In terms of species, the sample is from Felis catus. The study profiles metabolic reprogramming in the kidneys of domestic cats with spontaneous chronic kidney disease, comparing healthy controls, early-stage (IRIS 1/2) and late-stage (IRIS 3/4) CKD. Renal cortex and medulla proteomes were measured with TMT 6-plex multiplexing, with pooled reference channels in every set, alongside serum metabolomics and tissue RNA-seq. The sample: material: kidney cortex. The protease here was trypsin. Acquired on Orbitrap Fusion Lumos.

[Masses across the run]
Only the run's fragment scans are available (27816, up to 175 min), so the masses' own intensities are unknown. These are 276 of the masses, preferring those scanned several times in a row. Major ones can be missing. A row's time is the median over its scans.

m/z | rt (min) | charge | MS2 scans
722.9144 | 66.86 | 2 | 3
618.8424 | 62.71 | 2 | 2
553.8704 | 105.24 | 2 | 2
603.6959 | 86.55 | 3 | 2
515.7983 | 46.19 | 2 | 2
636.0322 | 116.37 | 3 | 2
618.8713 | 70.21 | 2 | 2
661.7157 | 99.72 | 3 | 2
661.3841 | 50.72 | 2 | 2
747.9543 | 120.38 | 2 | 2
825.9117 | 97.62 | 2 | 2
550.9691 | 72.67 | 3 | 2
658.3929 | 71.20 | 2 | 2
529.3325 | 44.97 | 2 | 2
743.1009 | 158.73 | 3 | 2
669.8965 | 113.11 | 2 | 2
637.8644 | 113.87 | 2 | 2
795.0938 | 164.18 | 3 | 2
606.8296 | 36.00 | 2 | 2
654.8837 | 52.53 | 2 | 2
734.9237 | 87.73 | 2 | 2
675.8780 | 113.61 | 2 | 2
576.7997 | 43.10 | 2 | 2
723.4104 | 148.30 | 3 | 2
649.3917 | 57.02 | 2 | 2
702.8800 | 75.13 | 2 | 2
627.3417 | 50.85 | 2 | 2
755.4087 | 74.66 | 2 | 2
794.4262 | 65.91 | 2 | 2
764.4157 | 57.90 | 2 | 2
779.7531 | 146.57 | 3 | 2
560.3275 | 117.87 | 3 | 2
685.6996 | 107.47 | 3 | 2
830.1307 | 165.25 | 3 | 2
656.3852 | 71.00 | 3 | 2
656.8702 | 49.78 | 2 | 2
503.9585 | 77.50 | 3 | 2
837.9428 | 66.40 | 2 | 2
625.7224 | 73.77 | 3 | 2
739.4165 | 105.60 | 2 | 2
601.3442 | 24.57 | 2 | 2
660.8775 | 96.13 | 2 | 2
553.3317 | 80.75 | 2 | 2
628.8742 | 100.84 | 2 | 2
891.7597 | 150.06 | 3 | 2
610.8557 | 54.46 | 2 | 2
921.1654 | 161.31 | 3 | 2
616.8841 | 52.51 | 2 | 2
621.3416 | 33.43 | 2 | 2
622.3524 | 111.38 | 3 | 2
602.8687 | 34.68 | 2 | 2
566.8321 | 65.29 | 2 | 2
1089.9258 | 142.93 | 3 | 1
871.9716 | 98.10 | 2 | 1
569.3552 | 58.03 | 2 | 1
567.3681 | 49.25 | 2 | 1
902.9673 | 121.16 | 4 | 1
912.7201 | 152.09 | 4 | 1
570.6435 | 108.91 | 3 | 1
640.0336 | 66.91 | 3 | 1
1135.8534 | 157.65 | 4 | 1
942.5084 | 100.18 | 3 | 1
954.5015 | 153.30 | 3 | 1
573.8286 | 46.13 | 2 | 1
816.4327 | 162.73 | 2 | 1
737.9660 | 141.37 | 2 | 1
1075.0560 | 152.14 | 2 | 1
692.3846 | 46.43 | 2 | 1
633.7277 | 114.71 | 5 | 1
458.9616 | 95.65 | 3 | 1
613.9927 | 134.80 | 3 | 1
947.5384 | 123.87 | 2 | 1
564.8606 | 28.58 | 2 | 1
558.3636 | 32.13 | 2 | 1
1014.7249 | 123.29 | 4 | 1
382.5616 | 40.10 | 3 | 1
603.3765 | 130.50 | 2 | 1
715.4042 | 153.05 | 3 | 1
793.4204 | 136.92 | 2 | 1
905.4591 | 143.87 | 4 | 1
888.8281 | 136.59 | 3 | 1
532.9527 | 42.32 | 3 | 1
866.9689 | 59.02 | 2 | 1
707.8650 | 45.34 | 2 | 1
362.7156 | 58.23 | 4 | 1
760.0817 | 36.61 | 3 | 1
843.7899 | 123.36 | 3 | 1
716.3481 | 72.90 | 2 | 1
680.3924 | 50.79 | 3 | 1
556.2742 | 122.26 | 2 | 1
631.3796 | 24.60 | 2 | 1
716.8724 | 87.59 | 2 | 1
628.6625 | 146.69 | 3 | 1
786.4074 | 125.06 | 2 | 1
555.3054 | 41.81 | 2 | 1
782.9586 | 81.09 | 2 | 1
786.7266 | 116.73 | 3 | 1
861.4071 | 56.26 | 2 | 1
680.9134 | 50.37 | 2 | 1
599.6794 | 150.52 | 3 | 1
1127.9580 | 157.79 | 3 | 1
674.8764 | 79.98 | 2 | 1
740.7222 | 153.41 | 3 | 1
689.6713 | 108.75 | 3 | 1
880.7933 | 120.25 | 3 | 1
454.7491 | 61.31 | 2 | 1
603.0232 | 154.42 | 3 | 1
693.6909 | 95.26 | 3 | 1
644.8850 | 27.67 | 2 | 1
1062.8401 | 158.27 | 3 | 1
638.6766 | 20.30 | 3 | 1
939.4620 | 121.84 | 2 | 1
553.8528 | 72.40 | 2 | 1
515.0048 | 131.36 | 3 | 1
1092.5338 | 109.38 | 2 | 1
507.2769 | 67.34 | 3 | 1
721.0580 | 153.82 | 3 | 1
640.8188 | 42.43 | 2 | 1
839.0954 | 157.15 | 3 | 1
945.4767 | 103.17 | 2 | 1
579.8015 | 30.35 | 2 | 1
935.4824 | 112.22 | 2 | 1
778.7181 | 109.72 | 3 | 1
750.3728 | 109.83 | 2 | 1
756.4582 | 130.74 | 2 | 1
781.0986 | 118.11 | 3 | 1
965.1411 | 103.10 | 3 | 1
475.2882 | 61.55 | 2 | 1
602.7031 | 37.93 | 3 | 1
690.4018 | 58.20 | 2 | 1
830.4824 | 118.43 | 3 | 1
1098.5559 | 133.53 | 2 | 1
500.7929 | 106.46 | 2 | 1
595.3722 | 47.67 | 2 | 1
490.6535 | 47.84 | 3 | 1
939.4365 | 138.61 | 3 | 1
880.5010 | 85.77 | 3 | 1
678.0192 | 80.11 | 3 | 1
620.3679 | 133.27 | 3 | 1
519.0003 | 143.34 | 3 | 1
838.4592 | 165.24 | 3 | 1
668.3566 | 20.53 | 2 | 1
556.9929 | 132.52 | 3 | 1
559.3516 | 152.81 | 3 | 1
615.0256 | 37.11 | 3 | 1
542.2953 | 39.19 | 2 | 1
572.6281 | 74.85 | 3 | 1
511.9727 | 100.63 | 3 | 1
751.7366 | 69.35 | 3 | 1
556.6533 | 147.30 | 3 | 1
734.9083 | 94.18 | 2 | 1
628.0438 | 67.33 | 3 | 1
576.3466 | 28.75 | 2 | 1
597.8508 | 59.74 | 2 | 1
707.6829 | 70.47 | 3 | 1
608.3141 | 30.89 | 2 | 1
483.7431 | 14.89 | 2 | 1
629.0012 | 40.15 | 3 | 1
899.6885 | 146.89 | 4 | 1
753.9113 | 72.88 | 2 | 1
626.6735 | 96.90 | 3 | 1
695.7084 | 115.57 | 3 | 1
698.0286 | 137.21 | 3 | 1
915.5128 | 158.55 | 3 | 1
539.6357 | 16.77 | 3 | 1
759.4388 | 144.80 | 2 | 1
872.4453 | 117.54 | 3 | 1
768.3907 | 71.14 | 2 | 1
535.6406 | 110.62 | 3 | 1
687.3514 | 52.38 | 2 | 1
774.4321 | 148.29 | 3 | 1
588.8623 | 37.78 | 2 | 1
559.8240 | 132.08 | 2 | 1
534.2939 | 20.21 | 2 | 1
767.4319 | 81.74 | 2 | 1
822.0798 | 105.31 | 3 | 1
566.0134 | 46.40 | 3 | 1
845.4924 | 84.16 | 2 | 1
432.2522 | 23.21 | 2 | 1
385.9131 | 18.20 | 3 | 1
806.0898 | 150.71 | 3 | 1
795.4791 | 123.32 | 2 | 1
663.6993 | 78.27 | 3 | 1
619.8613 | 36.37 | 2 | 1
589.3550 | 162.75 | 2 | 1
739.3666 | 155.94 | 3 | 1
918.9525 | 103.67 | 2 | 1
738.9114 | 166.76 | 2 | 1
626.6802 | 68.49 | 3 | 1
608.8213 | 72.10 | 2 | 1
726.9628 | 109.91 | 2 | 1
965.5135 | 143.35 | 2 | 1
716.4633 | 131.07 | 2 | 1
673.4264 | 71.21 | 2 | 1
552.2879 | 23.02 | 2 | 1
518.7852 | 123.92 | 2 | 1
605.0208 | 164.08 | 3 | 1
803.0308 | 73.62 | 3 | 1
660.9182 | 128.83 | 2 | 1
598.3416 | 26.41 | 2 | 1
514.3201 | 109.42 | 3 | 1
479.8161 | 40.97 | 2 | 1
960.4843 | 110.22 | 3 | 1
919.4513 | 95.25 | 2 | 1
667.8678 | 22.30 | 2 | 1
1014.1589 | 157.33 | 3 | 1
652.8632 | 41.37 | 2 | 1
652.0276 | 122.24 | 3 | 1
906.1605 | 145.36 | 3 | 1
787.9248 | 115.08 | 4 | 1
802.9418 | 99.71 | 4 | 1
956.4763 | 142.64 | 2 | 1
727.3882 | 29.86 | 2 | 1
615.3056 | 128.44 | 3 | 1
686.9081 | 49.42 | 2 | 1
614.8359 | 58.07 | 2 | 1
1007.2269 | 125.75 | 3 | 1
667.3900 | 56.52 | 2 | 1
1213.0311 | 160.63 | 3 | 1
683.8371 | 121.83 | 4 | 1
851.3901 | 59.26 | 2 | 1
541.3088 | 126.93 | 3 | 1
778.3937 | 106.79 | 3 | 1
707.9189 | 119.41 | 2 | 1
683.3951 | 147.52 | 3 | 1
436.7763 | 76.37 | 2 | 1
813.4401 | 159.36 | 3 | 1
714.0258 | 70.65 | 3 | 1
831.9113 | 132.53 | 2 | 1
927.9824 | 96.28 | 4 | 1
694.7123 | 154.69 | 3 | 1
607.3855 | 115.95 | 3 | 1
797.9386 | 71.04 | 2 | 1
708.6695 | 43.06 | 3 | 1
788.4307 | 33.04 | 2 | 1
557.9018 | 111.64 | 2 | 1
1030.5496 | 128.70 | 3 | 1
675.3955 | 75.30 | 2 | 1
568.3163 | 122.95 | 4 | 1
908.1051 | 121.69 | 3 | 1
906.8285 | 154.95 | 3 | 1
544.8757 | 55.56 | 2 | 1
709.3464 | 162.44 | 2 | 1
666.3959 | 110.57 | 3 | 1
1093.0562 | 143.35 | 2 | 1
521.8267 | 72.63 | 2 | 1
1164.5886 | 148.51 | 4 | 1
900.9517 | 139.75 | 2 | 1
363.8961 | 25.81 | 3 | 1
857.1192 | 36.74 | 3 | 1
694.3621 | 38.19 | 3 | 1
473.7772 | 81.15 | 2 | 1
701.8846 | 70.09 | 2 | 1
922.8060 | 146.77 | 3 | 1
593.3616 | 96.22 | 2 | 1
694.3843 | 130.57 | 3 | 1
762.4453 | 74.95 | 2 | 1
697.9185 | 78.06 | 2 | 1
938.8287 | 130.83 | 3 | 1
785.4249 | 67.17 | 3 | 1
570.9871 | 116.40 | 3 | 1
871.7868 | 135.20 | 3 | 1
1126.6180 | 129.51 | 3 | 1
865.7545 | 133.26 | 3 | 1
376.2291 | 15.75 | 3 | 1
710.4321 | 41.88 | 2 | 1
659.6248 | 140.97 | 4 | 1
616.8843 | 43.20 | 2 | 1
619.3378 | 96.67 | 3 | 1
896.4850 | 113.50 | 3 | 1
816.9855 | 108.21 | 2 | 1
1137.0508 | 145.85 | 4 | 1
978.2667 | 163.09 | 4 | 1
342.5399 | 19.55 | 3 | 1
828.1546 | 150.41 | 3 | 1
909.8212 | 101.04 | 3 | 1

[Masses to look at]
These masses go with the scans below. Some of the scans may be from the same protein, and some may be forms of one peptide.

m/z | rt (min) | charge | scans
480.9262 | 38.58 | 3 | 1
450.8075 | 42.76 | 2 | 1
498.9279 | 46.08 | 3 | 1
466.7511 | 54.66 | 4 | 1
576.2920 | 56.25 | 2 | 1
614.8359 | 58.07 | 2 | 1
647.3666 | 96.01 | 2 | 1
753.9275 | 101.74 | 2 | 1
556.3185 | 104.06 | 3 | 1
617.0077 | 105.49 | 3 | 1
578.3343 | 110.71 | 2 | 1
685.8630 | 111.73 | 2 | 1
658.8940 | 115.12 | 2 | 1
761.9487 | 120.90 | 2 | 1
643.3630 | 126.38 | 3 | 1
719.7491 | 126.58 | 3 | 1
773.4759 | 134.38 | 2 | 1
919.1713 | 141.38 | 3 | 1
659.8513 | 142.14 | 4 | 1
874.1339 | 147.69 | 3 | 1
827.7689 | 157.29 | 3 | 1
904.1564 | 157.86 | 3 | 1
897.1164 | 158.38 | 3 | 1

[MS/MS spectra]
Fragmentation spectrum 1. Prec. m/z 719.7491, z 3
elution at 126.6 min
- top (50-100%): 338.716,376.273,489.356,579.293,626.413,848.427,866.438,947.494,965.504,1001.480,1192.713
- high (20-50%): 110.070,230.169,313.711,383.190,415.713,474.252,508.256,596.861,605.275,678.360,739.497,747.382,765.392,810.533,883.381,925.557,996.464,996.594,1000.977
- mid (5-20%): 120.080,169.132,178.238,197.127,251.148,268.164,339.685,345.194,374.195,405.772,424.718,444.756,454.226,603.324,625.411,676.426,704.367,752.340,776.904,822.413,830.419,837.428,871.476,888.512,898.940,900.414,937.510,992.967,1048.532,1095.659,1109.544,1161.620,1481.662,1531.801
Peptide call: [+229.1629]-DYAVSTVPVADALHLK[+229.1629] [very high, 99%]
Peak labels: {"110.070": "immonium H", "169.132": "internal-VP-CO", "197.127": "internal-VP", "230.169": "whole tag", "251.148": "internal-LH", "268.164": "internal-PVA", "313.711": "y3^2", "345.194": "b1", "376.273": "y1", "383.190": "internal-PVAD", "405.772": "y5^2", "454.226": "internal-PVADA", "489.356": "y2", "508.256": "b2", "579.293": "b3", "596.861": "y9^2", "626.413": "y3", "678.360": "b4", "739.497": "y4", "747.382": "b5-H2O", "765.392": "b5", "810.533": "y5", "848.427": "b6-H2O", "866.438": "b6", "925.557": "y6", "937.510": "a7", "947.494": "b7-H2O", "965.504": "b7", "996.594": "y7", "1095.659": "y8", "1161.620": "b9", "1192.713": "y9", "1531.801": "b13"}
Likely also present: [+229.1629]-MEDFMLLC[+57.0215]PDGSRK[+229.1629] (3+), giving b3 605.275, y4 676.426, b4 752.340, b5 883.381, b6 996.464, y7 1048.532, b7 1109.544, b10 1481.662

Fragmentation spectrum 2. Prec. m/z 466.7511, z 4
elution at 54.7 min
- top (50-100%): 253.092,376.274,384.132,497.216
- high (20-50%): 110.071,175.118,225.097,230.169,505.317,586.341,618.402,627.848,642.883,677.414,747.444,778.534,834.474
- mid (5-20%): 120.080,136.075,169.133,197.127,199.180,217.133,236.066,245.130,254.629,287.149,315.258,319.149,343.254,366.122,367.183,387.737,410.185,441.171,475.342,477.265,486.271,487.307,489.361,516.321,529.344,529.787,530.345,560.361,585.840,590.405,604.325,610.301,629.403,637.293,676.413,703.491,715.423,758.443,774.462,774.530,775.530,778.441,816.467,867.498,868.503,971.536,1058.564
Peptide call: DHMLIPVSHSELEK[+229.1629] [very high, 99%]
Peak labels: {"110.071": "immonium H", "169.133": "internal-PV-CO", "197.127": "internal-PV", "225.097": "a2", "230.169": "whole tag", "245.130": "internal-ML", "253.092": "b2", "366.122": "b3-H2O", "376.274": "y1", "384.132": "b3", "441.171": "internal-SHSE", "477.265": "y6-H2O^2", "486.271": "y6^2", "487.307": "y2-H2O", "497.216": "b4", "505.317": "y2", "529.787": "y7^2", "610.301": "b5", "618.402": "y3", "627.848": "y9^2", "637.293": "internal-PVSHSE", "747.444": "y4", "816.467": "y5-H2O", "834.474": "y5", "971.536": "y6", "1058.564": "y7"}

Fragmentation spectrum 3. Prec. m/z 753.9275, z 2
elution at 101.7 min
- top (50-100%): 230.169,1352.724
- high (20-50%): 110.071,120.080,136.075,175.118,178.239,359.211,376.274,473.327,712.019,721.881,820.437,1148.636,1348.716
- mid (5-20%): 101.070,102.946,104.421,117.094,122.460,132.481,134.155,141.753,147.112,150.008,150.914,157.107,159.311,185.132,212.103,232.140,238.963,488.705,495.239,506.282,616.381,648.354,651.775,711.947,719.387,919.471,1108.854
Peptide call: [+229.1629]-EFAAATIQTIGR [very high, 99%]
Peak labels: {"101.070": "immonium Q", "120.080": "immonium F", "157.107": "y1-H2O", "175.118": "y1", "230.169": "whole tag", "232.140": "y2", "359.211": "b1", "506.282": "b2", "648.354": "b4", "719.387": "b5", "820.437": "b6", "1148.636": "y11"}

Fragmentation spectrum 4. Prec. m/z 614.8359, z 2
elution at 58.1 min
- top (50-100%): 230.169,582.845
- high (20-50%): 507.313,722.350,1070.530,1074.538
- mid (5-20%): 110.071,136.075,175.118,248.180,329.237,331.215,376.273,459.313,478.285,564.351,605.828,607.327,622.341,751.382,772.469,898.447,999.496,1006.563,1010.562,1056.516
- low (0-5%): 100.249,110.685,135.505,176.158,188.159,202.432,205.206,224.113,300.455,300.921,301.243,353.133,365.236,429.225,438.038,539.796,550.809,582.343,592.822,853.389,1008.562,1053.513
Peptide call: [+229.1629]-TYQQ[+0.9840]FRR [low, 60%]; else [+229.1629]-TYQQFR[+0.9840]R [low, 40%]
The fragments leave the site open.
Peak labels (best match): {"136.075": "immonium Y", "175.118": "y1", "230.169": "whole tag", "331.215": "b1", "478.285": "y3", "605.828": "precursor-H2O^2", "607.327": "y4", "622.341": "b3", "751.382": "b4", "898.447": "b5"}

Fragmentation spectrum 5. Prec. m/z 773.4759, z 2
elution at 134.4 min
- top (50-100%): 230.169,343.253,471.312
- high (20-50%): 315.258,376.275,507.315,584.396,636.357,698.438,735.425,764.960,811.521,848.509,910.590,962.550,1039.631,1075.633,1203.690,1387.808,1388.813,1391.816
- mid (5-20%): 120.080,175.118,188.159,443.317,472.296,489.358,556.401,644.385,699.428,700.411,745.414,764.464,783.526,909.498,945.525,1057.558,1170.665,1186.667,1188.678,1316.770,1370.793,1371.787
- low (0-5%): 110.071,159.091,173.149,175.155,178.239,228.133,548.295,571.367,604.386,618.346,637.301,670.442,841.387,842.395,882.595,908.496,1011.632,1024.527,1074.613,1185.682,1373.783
Peptide call: [+229.1629]-LQLNLVEMK[+229.1629] [very high, 99%]
Peak labels: {"228.133": "internal-LN", "230.169": "whole tag", "315.258": "a1", "343.253": "b1", "376.275": "y1", "443.317": "a2", "471.312": "b2", "507.315": "y2", "556.401": "a3", "584.396": "b3", "618.346": "y3-H2O", "636.357": "y3", "670.442": "a4", "698.438": "b4", "735.425": "y4", "764.464": "precursor-H2O^2", "764.960": "precursor-NH3^2", "783.526": "a5", "811.521": "b5", "848.509": "y5", "882.595": "a6", "910.590": "b6", "945.525": "y6-NH3", "962.550": "y6", "1011.632": "a7", "1039.631": "b7", "1075.633": "y7", "1170.665": "b8", "1185.682": "y8-H2O", "1186.667": "y8-NH3", "1203.690": "y8"}

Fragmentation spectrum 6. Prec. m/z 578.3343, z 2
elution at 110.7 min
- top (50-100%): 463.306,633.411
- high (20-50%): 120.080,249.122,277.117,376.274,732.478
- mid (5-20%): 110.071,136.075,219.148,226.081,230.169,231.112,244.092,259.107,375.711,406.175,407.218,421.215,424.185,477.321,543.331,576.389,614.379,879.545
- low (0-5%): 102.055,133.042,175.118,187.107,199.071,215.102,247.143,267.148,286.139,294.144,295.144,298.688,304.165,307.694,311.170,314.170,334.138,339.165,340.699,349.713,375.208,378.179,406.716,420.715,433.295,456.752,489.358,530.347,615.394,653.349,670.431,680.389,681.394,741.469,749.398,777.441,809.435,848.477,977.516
Peptide call: EFFVGLSK[+229.1629] [very high, 99%]
Peak labels: {"102.055": "a1", "120.080": "immonium F", "219.148": "internal-FV-CO", "230.169": "whole tag", "247.143": "internal-FV", "249.122": "a2", "259.107": "b2-H2O", "267.148": "internal-FF-CO", "277.117": "b2", "295.144": "internal-FF", "304.165": "internal-FVG", "376.274": "y1", "406.175": "b3-H2O", "424.185": "b3", "463.306": "y2", "576.389": "y3", "615.394": "y4-H2O", "633.411": "y4", "732.478": "y5", "879.545": "y6"}

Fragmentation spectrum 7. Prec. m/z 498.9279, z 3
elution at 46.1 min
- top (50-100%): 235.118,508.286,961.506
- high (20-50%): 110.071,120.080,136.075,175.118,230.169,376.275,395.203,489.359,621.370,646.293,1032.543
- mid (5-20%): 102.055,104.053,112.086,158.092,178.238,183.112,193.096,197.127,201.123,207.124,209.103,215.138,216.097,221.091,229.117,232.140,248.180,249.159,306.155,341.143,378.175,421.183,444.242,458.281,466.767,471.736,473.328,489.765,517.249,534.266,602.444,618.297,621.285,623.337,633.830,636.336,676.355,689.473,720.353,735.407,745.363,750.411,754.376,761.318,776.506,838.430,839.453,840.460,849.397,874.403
Peptide call: IDPHAPNEILYGR [very high, 99%]
Peak labels: {"102.055": "immonium E", "110.071": "immonium H", "112.086": "immonium R-NH3", "136.075": "immonium Y", "158.092": "y1-NH3", "175.118": "y1", "193.096": "internal-YG-CO", "201.123": "a2", "207.124": "internal-PH-CO", "209.103": "internal-HA", "221.091": "internal-YG", "229.117": "b2", "232.140": "y2", "235.118": "internal-PH", "306.155": "internal-PHA", "341.143": "internal-PNE", "378.175": "y3-NH3", "395.203": "y3", "421.183": "internal-DPHA", "508.286": "y4", "517.249": "internal-PHAPN", "534.266": "b5", "621.370": "y5", "633.830": "y11^2", "646.293": "internal-PHAPNE", "745.363": "b7", "750.411": "y6", "874.403": "b8", "961.506": "y8", "1032.543": "y9"}

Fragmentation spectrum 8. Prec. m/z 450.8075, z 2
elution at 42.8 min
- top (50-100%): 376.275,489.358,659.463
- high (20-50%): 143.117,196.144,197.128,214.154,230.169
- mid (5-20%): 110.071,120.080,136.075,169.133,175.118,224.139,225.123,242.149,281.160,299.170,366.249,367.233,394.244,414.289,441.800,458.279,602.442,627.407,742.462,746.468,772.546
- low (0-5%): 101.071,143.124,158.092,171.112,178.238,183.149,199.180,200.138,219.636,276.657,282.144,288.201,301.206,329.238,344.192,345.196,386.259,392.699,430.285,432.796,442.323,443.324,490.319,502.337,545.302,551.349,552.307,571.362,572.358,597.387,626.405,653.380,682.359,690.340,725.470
Peptide call: AGLAVLK[+229.1629] [high, 85%]; else something unlisted [very low, 15%]
Peak labels: {"101.071": "a2", "143.117": "internal-GL-CO", "171.112": "internal-GL", "214.154": "a3", "224.139": "b3-H2O", "230.169": "whole tag", "242.149": "b3", "376.275": "y1", "394.244": "b5-H2O", "441.800": "precursor-H2O^2", "489.358": "y2", "659.463": "y4", "772.546": "y5"}

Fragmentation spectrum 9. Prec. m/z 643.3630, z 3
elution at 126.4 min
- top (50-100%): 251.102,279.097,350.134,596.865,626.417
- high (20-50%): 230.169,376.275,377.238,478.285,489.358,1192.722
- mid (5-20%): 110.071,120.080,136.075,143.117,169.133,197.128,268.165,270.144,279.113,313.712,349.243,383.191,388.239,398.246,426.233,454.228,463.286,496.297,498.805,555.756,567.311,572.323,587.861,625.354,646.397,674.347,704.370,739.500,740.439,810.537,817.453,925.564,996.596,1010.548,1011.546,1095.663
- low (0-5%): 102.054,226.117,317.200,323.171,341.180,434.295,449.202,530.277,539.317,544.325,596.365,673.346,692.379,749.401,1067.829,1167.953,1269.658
Compared with scan 1, the neutral mass is about 229.16 Da lighter. The peaks in common include scan 1's y3^2, y4, y5, y6, y7, y8, y9 and y9^2. Shifted by that mass: that scan's b2 to 279.097, b3 to 350.134, b4 to 449.202.
Peptide call: DYAVSTVPVADALHLK[+229.1629] [very high, 99%]
Peak labels: {"110.071": "immonium H", "136.075": "immonium Y", "169.133": "internal-VP-CO", "197.128": "internal-VP", "230.169": "whole tag", "251.102": "a2", "268.165": "internal-PVA", "279.097": "b2", "313.712": "y3^2", "350.134": "b3", "376.275": "y1", "383.191": "internal-PVAD", "449.202": "b4", "454.228": "internal-PVADA", "463.286": "y6^2", "489.358": "y2", "498.805": "y7^2", "567.311": "internal-PVADAL", "587.861": "y9-H2O^2", "596.865": "y9^2", "626.417": "y3", "646.397": "y10^2", "739.500": "y4", "740.439": "y12^2", "810.537": "y5", "925.564": "y6", "996.596": "y7", "1095.663": "y8", "1192.722": "y9"}

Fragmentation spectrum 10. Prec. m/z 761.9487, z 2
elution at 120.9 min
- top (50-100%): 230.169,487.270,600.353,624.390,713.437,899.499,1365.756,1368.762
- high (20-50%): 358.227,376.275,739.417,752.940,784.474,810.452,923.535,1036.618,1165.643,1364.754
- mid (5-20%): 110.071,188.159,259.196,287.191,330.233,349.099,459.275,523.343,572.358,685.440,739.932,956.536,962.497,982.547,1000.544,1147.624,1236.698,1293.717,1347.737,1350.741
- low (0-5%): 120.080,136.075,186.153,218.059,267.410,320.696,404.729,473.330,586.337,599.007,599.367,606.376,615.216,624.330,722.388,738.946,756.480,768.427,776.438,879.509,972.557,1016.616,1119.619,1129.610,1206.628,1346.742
Peptide call: [+229.1629]-GAEILADTFK[+229.1629] [very high, 99%]
Peak labels: {"120.080": "immonium F", "230.169": "whole tag", "259.196": "a1", "287.191": "b1", "330.233": "a2", "358.227": "b2", "376.275": "y1", "459.275": "a3", "487.270": "b3", "523.343": "y2", "572.358": "a4", "600.353": "b4", "606.376": "y3-H2O", "624.390": "y3", "685.440": "a5", "713.437": "b5", "722.388": "y4-NH3", "739.417": "y4", "752.940": "precursor-H2O^2", "756.480": "a6", "784.474": "b6", "810.452": "y5", "899.499": "b7", "923.535": "y6", "972.557": "a8", "1000.544": "b8", "1036.618": "y7", "1119.619": "a9", "1129.610": "b9-H2O", "1147.624": "b9", "1236.698": "y9"}

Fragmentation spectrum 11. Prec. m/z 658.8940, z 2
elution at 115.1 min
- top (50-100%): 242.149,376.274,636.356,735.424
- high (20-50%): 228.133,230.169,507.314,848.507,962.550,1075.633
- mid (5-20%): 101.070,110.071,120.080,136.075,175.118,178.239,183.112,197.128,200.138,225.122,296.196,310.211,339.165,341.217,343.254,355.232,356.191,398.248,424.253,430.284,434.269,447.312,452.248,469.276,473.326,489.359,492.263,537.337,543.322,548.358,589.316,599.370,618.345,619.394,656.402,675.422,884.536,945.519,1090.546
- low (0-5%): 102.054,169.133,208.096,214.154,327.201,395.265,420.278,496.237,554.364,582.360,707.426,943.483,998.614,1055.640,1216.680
Against scan 5, this peptide measures about 229.16 Da lighter. Recurring here: that scan's y1, y2, y3, y4, y5, y6 and y7. Moved by the same mass: scan 5's b2 to 242.149, b3 to 355.232, b4 to 469.276, b5 to 582.360.
Peptide call: LQLNLVEMK[+229.1629] [very high, 99%]
Peak labels: {"101.070": "immonium Q", "102.054": "immonium E", "200.138": "internal-LN-CO", "214.154": "a2", "225.122": "b2-NH3", "228.133": "internal-LN", "230.169": "whole tag", "242.149": "b2", "327.201": "internal-NLV", "341.217": "internal-LNL", "355.232": "b3", "356.191": "internal-QLN", "376.274": "y1", "452.248": "b4-NH3", "469.276": "b4", "507.314": "y2", "554.364": "a5", "582.360": "b5", "618.345": "y3-H2O", "636.356": "y3", "735.424": "y4", "848.507": "y5", "945.519": "y6-NH3", "962.550": "y6", "1075.633": "y7"}

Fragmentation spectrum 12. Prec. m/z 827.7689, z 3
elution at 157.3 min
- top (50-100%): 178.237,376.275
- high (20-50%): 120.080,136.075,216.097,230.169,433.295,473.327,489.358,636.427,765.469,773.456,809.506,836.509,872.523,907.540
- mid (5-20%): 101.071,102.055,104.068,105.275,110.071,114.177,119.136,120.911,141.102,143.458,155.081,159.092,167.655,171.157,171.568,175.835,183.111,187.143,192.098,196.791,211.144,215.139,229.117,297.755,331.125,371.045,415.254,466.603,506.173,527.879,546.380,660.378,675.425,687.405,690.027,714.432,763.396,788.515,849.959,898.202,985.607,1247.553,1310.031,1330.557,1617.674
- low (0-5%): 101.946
Peptide call: SQDAEVGDGTTSVTLLAAEFLK[+229.1629] [high, 90%]
Peak labels: {"101.071": "immonium Q", "102.055": "immonium E", "120.080": "immonium F", "216.097": "b2", "230.169": "whole tag", "331.125": "b3", "376.275": "y1", "489.358": "y2", "636.427": "y3", "765.469": "y4", "836.509": "y5", "907.540": "y6", "1247.553": "b13", "1330.557": "b14-H2O"}

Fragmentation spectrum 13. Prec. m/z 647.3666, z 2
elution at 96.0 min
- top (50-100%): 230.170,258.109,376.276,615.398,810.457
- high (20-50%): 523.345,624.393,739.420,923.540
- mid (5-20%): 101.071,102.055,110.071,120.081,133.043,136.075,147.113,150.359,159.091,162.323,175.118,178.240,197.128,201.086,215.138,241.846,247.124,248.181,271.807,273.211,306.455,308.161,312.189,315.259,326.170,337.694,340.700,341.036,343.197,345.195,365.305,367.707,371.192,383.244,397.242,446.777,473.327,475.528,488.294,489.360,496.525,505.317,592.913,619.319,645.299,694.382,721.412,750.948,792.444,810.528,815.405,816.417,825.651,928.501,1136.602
Compared with scan 10, this peptide measures about 229.16 Da lighter. Recurring here: scan 10's y1, y2, y3, y4, y5 and y6. Moved by the same mass: scan 10's b3 to 258.109, b4 to 371.192.
Peptide call: GAEILADTFK[+229.1629] [very high, 99%]
Peak labels: {"101.071": "a2", "102.055": "immonium E", "120.081": "immonium F", "201.086": "internal-AE", "230.170": "whole tag", "258.109": "b3", "343.197": "a4", "371.192": "b4", "376.276": "y1", "523.345": "y2", "624.393": "y3", "721.412": "y4-H2O", "739.420": "y4", "792.444": "y5-H2O", "810.457": "y5", "923.540": "y6"}

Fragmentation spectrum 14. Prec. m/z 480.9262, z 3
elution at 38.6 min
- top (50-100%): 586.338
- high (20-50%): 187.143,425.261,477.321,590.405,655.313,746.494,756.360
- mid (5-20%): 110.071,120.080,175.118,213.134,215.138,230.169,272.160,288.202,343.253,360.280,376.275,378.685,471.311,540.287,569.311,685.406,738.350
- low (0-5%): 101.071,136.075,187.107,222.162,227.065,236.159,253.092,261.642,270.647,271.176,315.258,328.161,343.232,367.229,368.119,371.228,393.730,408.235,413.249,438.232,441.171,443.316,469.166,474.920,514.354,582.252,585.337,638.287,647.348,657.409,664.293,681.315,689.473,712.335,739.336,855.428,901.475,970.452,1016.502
Peptide call: [+229.1629]-LQDVTDDHIR [very high, 99%]
Peak labels: {"101.071": "immonium Q", "110.071": "immonium H", "175.118": "y1", "213.134": "y3^2", "230.169": "whole tag", "253.092": "internal-DH", "261.642": "y4-H2O^2", "270.647": "y4^2", "271.176": "y2-NH3", "288.202": "y2", "315.258": "a1", "328.161": "y5^2", "343.253": "b1", "368.119": "internal-DDH", "378.685": "y6^2", "408.235": "y3-NH3", "425.261": "y3", "443.316": "a2", "469.166": "internal-TDDH", "471.311": "b2", "474.920": "precursor-H2O^3", "540.287": "y4", "569.311": "b3-NH3", "586.338": "b3", "638.287": "y5-NH3", "655.313": "y5", "657.409": "a4", "685.406": "b4", "738.350": "y6-H2O", "739.336": "y6-NH3", "756.360": "y6", "855.428": "y7", "901.475": "b6", "970.452": "y8", "1016.502": "b7"}

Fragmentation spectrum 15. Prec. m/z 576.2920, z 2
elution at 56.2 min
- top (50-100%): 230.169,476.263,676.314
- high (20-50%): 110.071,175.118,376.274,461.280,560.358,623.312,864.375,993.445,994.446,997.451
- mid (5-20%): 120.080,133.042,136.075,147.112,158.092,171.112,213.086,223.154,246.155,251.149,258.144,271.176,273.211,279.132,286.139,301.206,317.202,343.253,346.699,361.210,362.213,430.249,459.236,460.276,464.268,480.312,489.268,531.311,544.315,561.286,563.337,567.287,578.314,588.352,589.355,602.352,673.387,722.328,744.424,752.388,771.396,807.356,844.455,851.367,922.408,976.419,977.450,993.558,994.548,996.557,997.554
Peptide call: [+229.1629]-AEMDMGLR [very high, 99%]
Peak labels: {"158.092": "y1-NH3", "175.118": "y1", "230.169": "whole tag", "271.176": "y2-NH3", "273.211": "a1", "301.206": "b1", "430.249": "b2", "459.236": "y4-NH3", "476.263": "y4", "561.286": "b3", "567.287": "precursor-H2O^2", "676.314": "b4", "722.328": "y6", "807.356": "b5", "851.367": "y7", "864.375": "b6", "977.450": "b7"}

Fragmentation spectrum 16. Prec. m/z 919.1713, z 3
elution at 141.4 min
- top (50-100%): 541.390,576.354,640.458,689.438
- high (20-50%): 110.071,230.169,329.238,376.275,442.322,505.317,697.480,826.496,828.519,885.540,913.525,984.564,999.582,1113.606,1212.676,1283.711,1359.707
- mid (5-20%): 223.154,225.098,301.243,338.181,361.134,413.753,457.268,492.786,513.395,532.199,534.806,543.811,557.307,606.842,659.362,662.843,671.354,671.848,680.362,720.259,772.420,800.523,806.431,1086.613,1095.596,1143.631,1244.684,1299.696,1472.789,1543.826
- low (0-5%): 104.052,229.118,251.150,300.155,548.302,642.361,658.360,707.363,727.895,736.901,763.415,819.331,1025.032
Peptide call: [+229.1629]-VLVVGMGNSGTDIAVEASHLAEK[+229.1629] [very high, 99%]
Peak labels: {"104.052": "immonium M", "110.071": "immonium H", "223.154": "internal-HL-CO", "225.098": "internal-SH", "229.118": "internal-DI", "230.169": "whole tag", "251.150": "internal-HL", "300.155": "internal-DIA", "301.243": "a1", "329.238": "b1", "338.181": "internal-SHL", "361.134": "internal-SGTD", "376.275": "y1", "413.753": "y5^2", "442.322": "b2", "457.268": "y6^2", "492.786": "y7^2", "505.317": "y2", "513.395": "a3", "541.390": "b3", "548.302": "y8-H2O^2", "557.307": "y8^2", "576.354": "y3", "606.842": "y9^2", "640.458": "b4", "642.361": "y10^2", "689.438": "y4", "697.480": "b5", "800.523": "a6", "826.496": "y5", "828.519": "b6", "885.540": "b7", "913.525": "y6", "984.564": "y7", "999.582": "b8", "1025.032": "b19-H2O^2", "1086.613": "b9", "1095.596": "y8-H2O", "1113.606": "y8", "1143.631": "b10", "1212.676": "y9", "1244.684": "b11", "1283.711": "y10", "1359.707": "b12", "1472.789": "b13", "1543.826": "b14"}

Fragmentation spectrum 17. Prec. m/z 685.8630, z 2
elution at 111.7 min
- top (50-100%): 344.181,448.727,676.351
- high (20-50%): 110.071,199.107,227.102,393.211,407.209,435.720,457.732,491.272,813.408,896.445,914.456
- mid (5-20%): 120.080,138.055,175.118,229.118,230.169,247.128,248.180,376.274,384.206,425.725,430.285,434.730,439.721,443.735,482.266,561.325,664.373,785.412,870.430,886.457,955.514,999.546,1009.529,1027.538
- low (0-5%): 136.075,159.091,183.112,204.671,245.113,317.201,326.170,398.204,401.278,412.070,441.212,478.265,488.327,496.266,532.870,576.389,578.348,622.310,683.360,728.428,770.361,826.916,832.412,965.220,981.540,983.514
Peptide call: [+229.1629]-SLMDHTIPEV [very high, 99%]
Peak labels: {"110.071": "immonium H", "199.107": "internal-PE-CO", "227.102": "internal-PE", "229.118": "y2-H2O", "230.169": "whole tag", "247.128": "y2", "317.201": "b1", "326.170": "y3-H2O", "344.181": "y3", "398.204": "b5-H2O^2", "407.209": "b5^2", "430.285": "b2", "448.727": "b6-H2O^2", "457.732": "b6^2", "561.325": "b3", "676.351": "b4", "785.412": "a5", "813.408": "b5", "886.457": "a6", "896.445": "b6-H2O", "914.456": "b6", "999.546": "a7", "1009.529": "b7-H2O", "1027.538": "b7"}

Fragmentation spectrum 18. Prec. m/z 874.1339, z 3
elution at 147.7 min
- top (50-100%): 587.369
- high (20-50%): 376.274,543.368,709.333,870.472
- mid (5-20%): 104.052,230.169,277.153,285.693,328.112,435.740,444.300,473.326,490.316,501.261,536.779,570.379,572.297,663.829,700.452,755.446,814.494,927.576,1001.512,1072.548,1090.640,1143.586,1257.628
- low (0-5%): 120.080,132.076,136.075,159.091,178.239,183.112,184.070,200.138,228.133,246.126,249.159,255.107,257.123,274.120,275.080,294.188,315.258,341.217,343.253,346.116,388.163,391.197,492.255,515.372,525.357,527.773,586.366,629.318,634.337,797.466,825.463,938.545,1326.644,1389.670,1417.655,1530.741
Peptide call: [+229.1629]-LTVPDDMAANC[+57.0215]IYLNIPNK[+229.1629] [very high, 99%]
Peak labels: {"104.052": "immonium M", "136.075": "immonium Y", "200.138": "internal-LN-CO", "228.133": "internal-LN", "230.169": "whole tag", "246.126": "internal-C[+57.0215]I-CO", "249.159": "internal-IY-CO", "257.123": "internal-AAN", "274.120": "internal-C[+57.0215]I", "275.080": "internal-NC[+57.0215]", "277.153": "internal-IY", "294.188": "y3^2", "315.258": "a1", "328.112": "internal-PDD", "341.217": "internal-LNI", "343.253": "b1", "346.116": "internal-ANC[+57.0215]", "376.274": "y1", "388.163": "internal-NC[+57.0215]I", "391.197": "internal-YLN", "444.300": "b2", "490.316": "y2", "515.372": "a3", "525.357": "b3-H2O", "543.368": "b3", "587.369": "y3", "700.452": "y4", "755.446": "b5", "797.466": "y5-NH3", "814.494": "y5", "870.472": "b6", "927.576": "y6", "1001.512": "b7", "1072.548": "b8", "1090.640": "y7", "1143.586": "b9", "1257.628": "b10", "1389.670": "a11", "1417.655": "b11", "1530.741": "b12"}

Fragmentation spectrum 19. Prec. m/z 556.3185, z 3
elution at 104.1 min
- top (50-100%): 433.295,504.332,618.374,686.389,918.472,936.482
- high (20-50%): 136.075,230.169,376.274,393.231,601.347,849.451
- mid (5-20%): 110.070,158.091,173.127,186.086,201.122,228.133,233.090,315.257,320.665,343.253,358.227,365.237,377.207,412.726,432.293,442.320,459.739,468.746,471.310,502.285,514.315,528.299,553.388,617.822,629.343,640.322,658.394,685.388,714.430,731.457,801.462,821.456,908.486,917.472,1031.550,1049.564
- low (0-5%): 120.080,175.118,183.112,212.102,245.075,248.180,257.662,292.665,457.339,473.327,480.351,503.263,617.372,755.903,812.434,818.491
Peptide call: [+229.1629]-LVDEYSLNAGK[+229.1629] [very high, 99%]
Peak labels: {"136.075": "immonium Y", "158.091": "internal-NA-CO", "173.127": "internal-SL-CO", "183.112": "internal-SL-H2O", "186.086": "internal-NA", "201.122": "internal-SL", "228.133": "internal-LN", "230.169": "whole tag", "245.075": "internal-DE", "315.257": "a1", "343.253": "b1", "376.274": "y1", "433.295": "y2", "442.320": "b2", "504.332": "y3", "601.347": "y4-NH3", "618.374": "y4", "658.394": "a4", "686.389": "b4", "714.430": "y5-NH3", "731.457": "y5", "801.462": "y6-NH3", "818.491": "y6", "821.456": "a5", "849.451": "b5", "908.486": "a6", "918.472": "b6-H2O", "936.482": "b6", "1031.550": "b7-H2O", "1049.564": "b7"}

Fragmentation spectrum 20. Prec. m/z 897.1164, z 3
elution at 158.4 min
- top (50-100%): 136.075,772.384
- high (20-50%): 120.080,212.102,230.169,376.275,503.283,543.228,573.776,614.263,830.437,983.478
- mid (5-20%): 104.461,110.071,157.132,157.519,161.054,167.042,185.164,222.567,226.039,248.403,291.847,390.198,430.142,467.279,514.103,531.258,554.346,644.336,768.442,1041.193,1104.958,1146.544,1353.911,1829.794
Peptide call: [+229.1629]-C[+57.0215]LPGDPNYLVGANC[+57.0215]VSVLIDHF [high, 90%]
Peak labels: {"110.071": "immonium H", "120.080": "immonium F", "136.075": "immonium Y", "212.102": "internal-PN", "230.169": "whole tag", "390.198": "b1", "503.283": "b2", "531.258": "y4", "644.336": "y5", "772.384": "b5", "830.437": "y7", "983.478": "b7", "1146.544": "b8"}

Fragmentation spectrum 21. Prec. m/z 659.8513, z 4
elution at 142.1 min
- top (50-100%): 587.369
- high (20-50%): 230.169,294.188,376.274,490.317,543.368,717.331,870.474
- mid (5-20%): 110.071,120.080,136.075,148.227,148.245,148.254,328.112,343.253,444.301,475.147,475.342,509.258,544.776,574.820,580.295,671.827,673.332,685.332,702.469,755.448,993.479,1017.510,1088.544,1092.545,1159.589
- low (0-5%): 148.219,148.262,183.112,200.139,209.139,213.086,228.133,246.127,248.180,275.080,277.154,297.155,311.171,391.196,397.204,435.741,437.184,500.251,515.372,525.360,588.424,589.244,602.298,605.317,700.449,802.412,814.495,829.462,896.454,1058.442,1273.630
Compared with scan 18, the neutral mass is about 16.00 Da heavier. Recurring here: that scan's b5, b6, y1, y2, y3, y3^2, y4 and y5. Shifted by that mass: that scan's b7 to 1017.510, b8 to 1088.544, b9 to 1159.589, b10 to 1273.630.
Peptide call: [+229.1629]-LTVPDDM[+15.9949]AANC[+57.0215]IYLNIPNK[+229.1629] [very high, 99%]
Peak labels: {"136.075": "immonium Y", "200.139": "internal-LN-CO", "213.086": "internal-PD", "228.133": "internal-LN", "230.169": "whole tag", "275.080": "internal-NC[+57.0215]", "277.154": "internal-IY", "294.188": "y3^2", "328.112": "internal-PDD", "343.253": "b1", "376.274": "y1", "391.196": "internal-YLN", "437.184": "internal-C[+57.0215]IY", "444.301": "b2", "475.147": "internal-PDDM[+15.9949]", "490.317": "y2", "515.372": "a3", "525.360": "b3-H2O", "543.368": "b3", "587.369": "y3", "700.449": "y4", "755.448": "b5", "814.495": "y5", "870.474": "b6", "1017.510": "b7", "1088.544": "b8", "1159.589": "b9", "1273.630": "b10"}

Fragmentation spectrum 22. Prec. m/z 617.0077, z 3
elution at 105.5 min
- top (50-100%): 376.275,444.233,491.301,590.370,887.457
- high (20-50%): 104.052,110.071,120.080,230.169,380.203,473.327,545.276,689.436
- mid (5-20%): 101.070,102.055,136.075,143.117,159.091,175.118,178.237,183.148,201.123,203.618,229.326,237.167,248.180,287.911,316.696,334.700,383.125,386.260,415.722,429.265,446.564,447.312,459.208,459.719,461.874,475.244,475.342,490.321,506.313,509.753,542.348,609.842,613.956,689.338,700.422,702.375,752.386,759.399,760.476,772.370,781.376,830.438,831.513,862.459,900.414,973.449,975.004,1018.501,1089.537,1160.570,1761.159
Peptide call: [+229.1629]-AQLC[+57.0215]GAGMAAVVDK[+229.1629] [very high, 99%]
Peak labels: {"101.070": "immonium Q", "104.052": "immonium M", "230.169": "whole tag", "376.275": "y1", "429.265": "b2", "491.301": "y2", "542.348": "b3", "590.370": "y3", "689.436": "y4", "702.375": "b4", "759.399": "b5", "760.476": "y5", "830.438": "b6", "831.513": "y6", "887.457": "b7", "1018.501": "b8", "1089.537": "b9", "1160.570": "b10"}

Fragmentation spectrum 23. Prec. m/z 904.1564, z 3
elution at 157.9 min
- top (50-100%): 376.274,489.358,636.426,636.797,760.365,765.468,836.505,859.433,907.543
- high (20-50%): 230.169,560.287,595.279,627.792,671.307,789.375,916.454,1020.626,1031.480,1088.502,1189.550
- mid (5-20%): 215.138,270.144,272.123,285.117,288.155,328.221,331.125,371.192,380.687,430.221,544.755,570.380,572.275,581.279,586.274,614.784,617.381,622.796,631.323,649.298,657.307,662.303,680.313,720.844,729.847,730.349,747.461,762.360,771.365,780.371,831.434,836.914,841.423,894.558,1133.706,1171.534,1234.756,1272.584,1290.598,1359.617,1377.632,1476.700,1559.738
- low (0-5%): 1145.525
Against scan 12, this peptide measures about 229.16 Da heavier. Shared peaks include that scan's y1, y2, y3, y4, y5 and y6. Shifted by that mass: that scan's b3 to 560.287, b13 to 1476.700.
Peptide call: [+229.1629]-SQDAEVGDGTTSVTLLAAEFLK[+229.1629] [very high, 99%]
Peak labels: {"215.138": "internal-TL", "230.169": "whole tag", "270.144": "internal-TSV-H2O", "272.123": "internal-VGD", "288.155": "internal-TSV", "328.221": "internal-TLL", "331.125": "internal-GDGT", "376.274": "y1", "489.358": "y2", "560.287": "b3", "631.323": "b4", "636.426": "y3", "747.461": "y4-H2O", "760.365": "b5", "765.468": "y4", "831.434": "a6", "836.505": "y5", "841.423": "b6-H2O", "859.433": "b6", "907.543": "y6", "916.454": "b7", "1020.626": "y7", "1031.480": "b8", "1088.502": "b9", "1133.706": "y8", "1171.534": "b10-H2O", "1189.550": "b10", "1234.756": "y9", "1272.584": "b11-H2O", "1290.598": "b11", "1359.617": "b12-H2O", "1377.632": "b12", "1476.700": "b13", "1559.738": "b14-H2O"}

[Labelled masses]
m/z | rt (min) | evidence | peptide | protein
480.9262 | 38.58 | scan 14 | [+229.1629]-LQDVTDDHIR | BLVRB
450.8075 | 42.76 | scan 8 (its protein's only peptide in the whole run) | AGLAVLK[+229.1629] | CCNA2 (rests on one peptide)
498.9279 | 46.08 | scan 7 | IDPHAPNEILYGR | LANCL1
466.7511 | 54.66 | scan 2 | DHMLIPVSHSELEK[+229.1629] | DDAH1
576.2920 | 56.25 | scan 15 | [+229.1629]-AEMDMGLR | HK1
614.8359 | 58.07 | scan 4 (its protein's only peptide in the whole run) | [+229.1629]-TYQQ[+0.9840]FRR (site uncertain) | SMC6 (rests on one peptide)
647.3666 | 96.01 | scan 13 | GAEILADTFK[+229.1629] | DDAH1
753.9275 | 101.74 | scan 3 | [+229.1629]-EFAAATIQTIGR | AP3B1
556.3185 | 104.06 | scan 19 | [+229.1629]-LVDEYSLNAGK[+229.1629] | HK1
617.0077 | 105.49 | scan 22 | [+229.1629]-AQLC[+57.0215]GAGMAAVVDK[+229.1629] | HK1
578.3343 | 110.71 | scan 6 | EFFVGLSK[+229.1629] | DDAH1
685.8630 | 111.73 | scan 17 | [+229.1629]-SLMDHTIPEV | SDCBP
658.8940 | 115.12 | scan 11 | LQLNLVEMK[+229.1629] | DDAH1
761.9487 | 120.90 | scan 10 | [+229.1629]-GAEILADTFK[+229.1629] | DDAH1
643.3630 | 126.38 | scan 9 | DYAVSTVPVADALHLK[+229.1629] | DDAH1
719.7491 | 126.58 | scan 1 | [+229.1629]-DYAVSTVPVADALHLK[+229.1629] | DDAH1
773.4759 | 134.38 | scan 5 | [+229.1629]-LQLNLVEMK[+229.1629] | DDAH1
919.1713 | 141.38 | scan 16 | [+229.1629]-VLVVGMGNSGTDIAVEASHLAEK[+229.1629] | FMO1
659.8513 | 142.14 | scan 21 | [+229.1629]-LTVPDDM[+15.9949]AANC[+57.0215]IYLNIPNK[+229.1629] | DDAH1
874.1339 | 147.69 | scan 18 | [+229.1629]-LTVPDDMAANC[+57.0215]IYLNIPNK[+229.1629] | DDAH1
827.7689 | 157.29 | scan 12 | SQDAEVGDGTTSVTLLAAEFLK[+229.1629] | CCT7
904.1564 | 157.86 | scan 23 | [+229.1629]-SQDAEVGDGTTSVTLLAAEFLK[+229.1629] | CCT7
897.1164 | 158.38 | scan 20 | [+229.1629]-C[+57.0215]LPGDPNYLVGANC[+57.0215]VSVLIDHF | TJP1

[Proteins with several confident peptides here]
- Scans 1, 2, 5, 6, 9, 10, 11, 13, 18 and 21: 6 peptides of Dimethylargininase (DDAH1, A0ABI7YPM5). These scans cover residues 112-120, 137-144, 150-175, 212-230 and 254-267 of its 374 residues.
- Scans 15, 19 and 22: 3 peptides of hexokinase (HK1, A0ABI7Y7U3). These scans cover residues 632-639, 867-877 and 970-983 of its 1056 residues.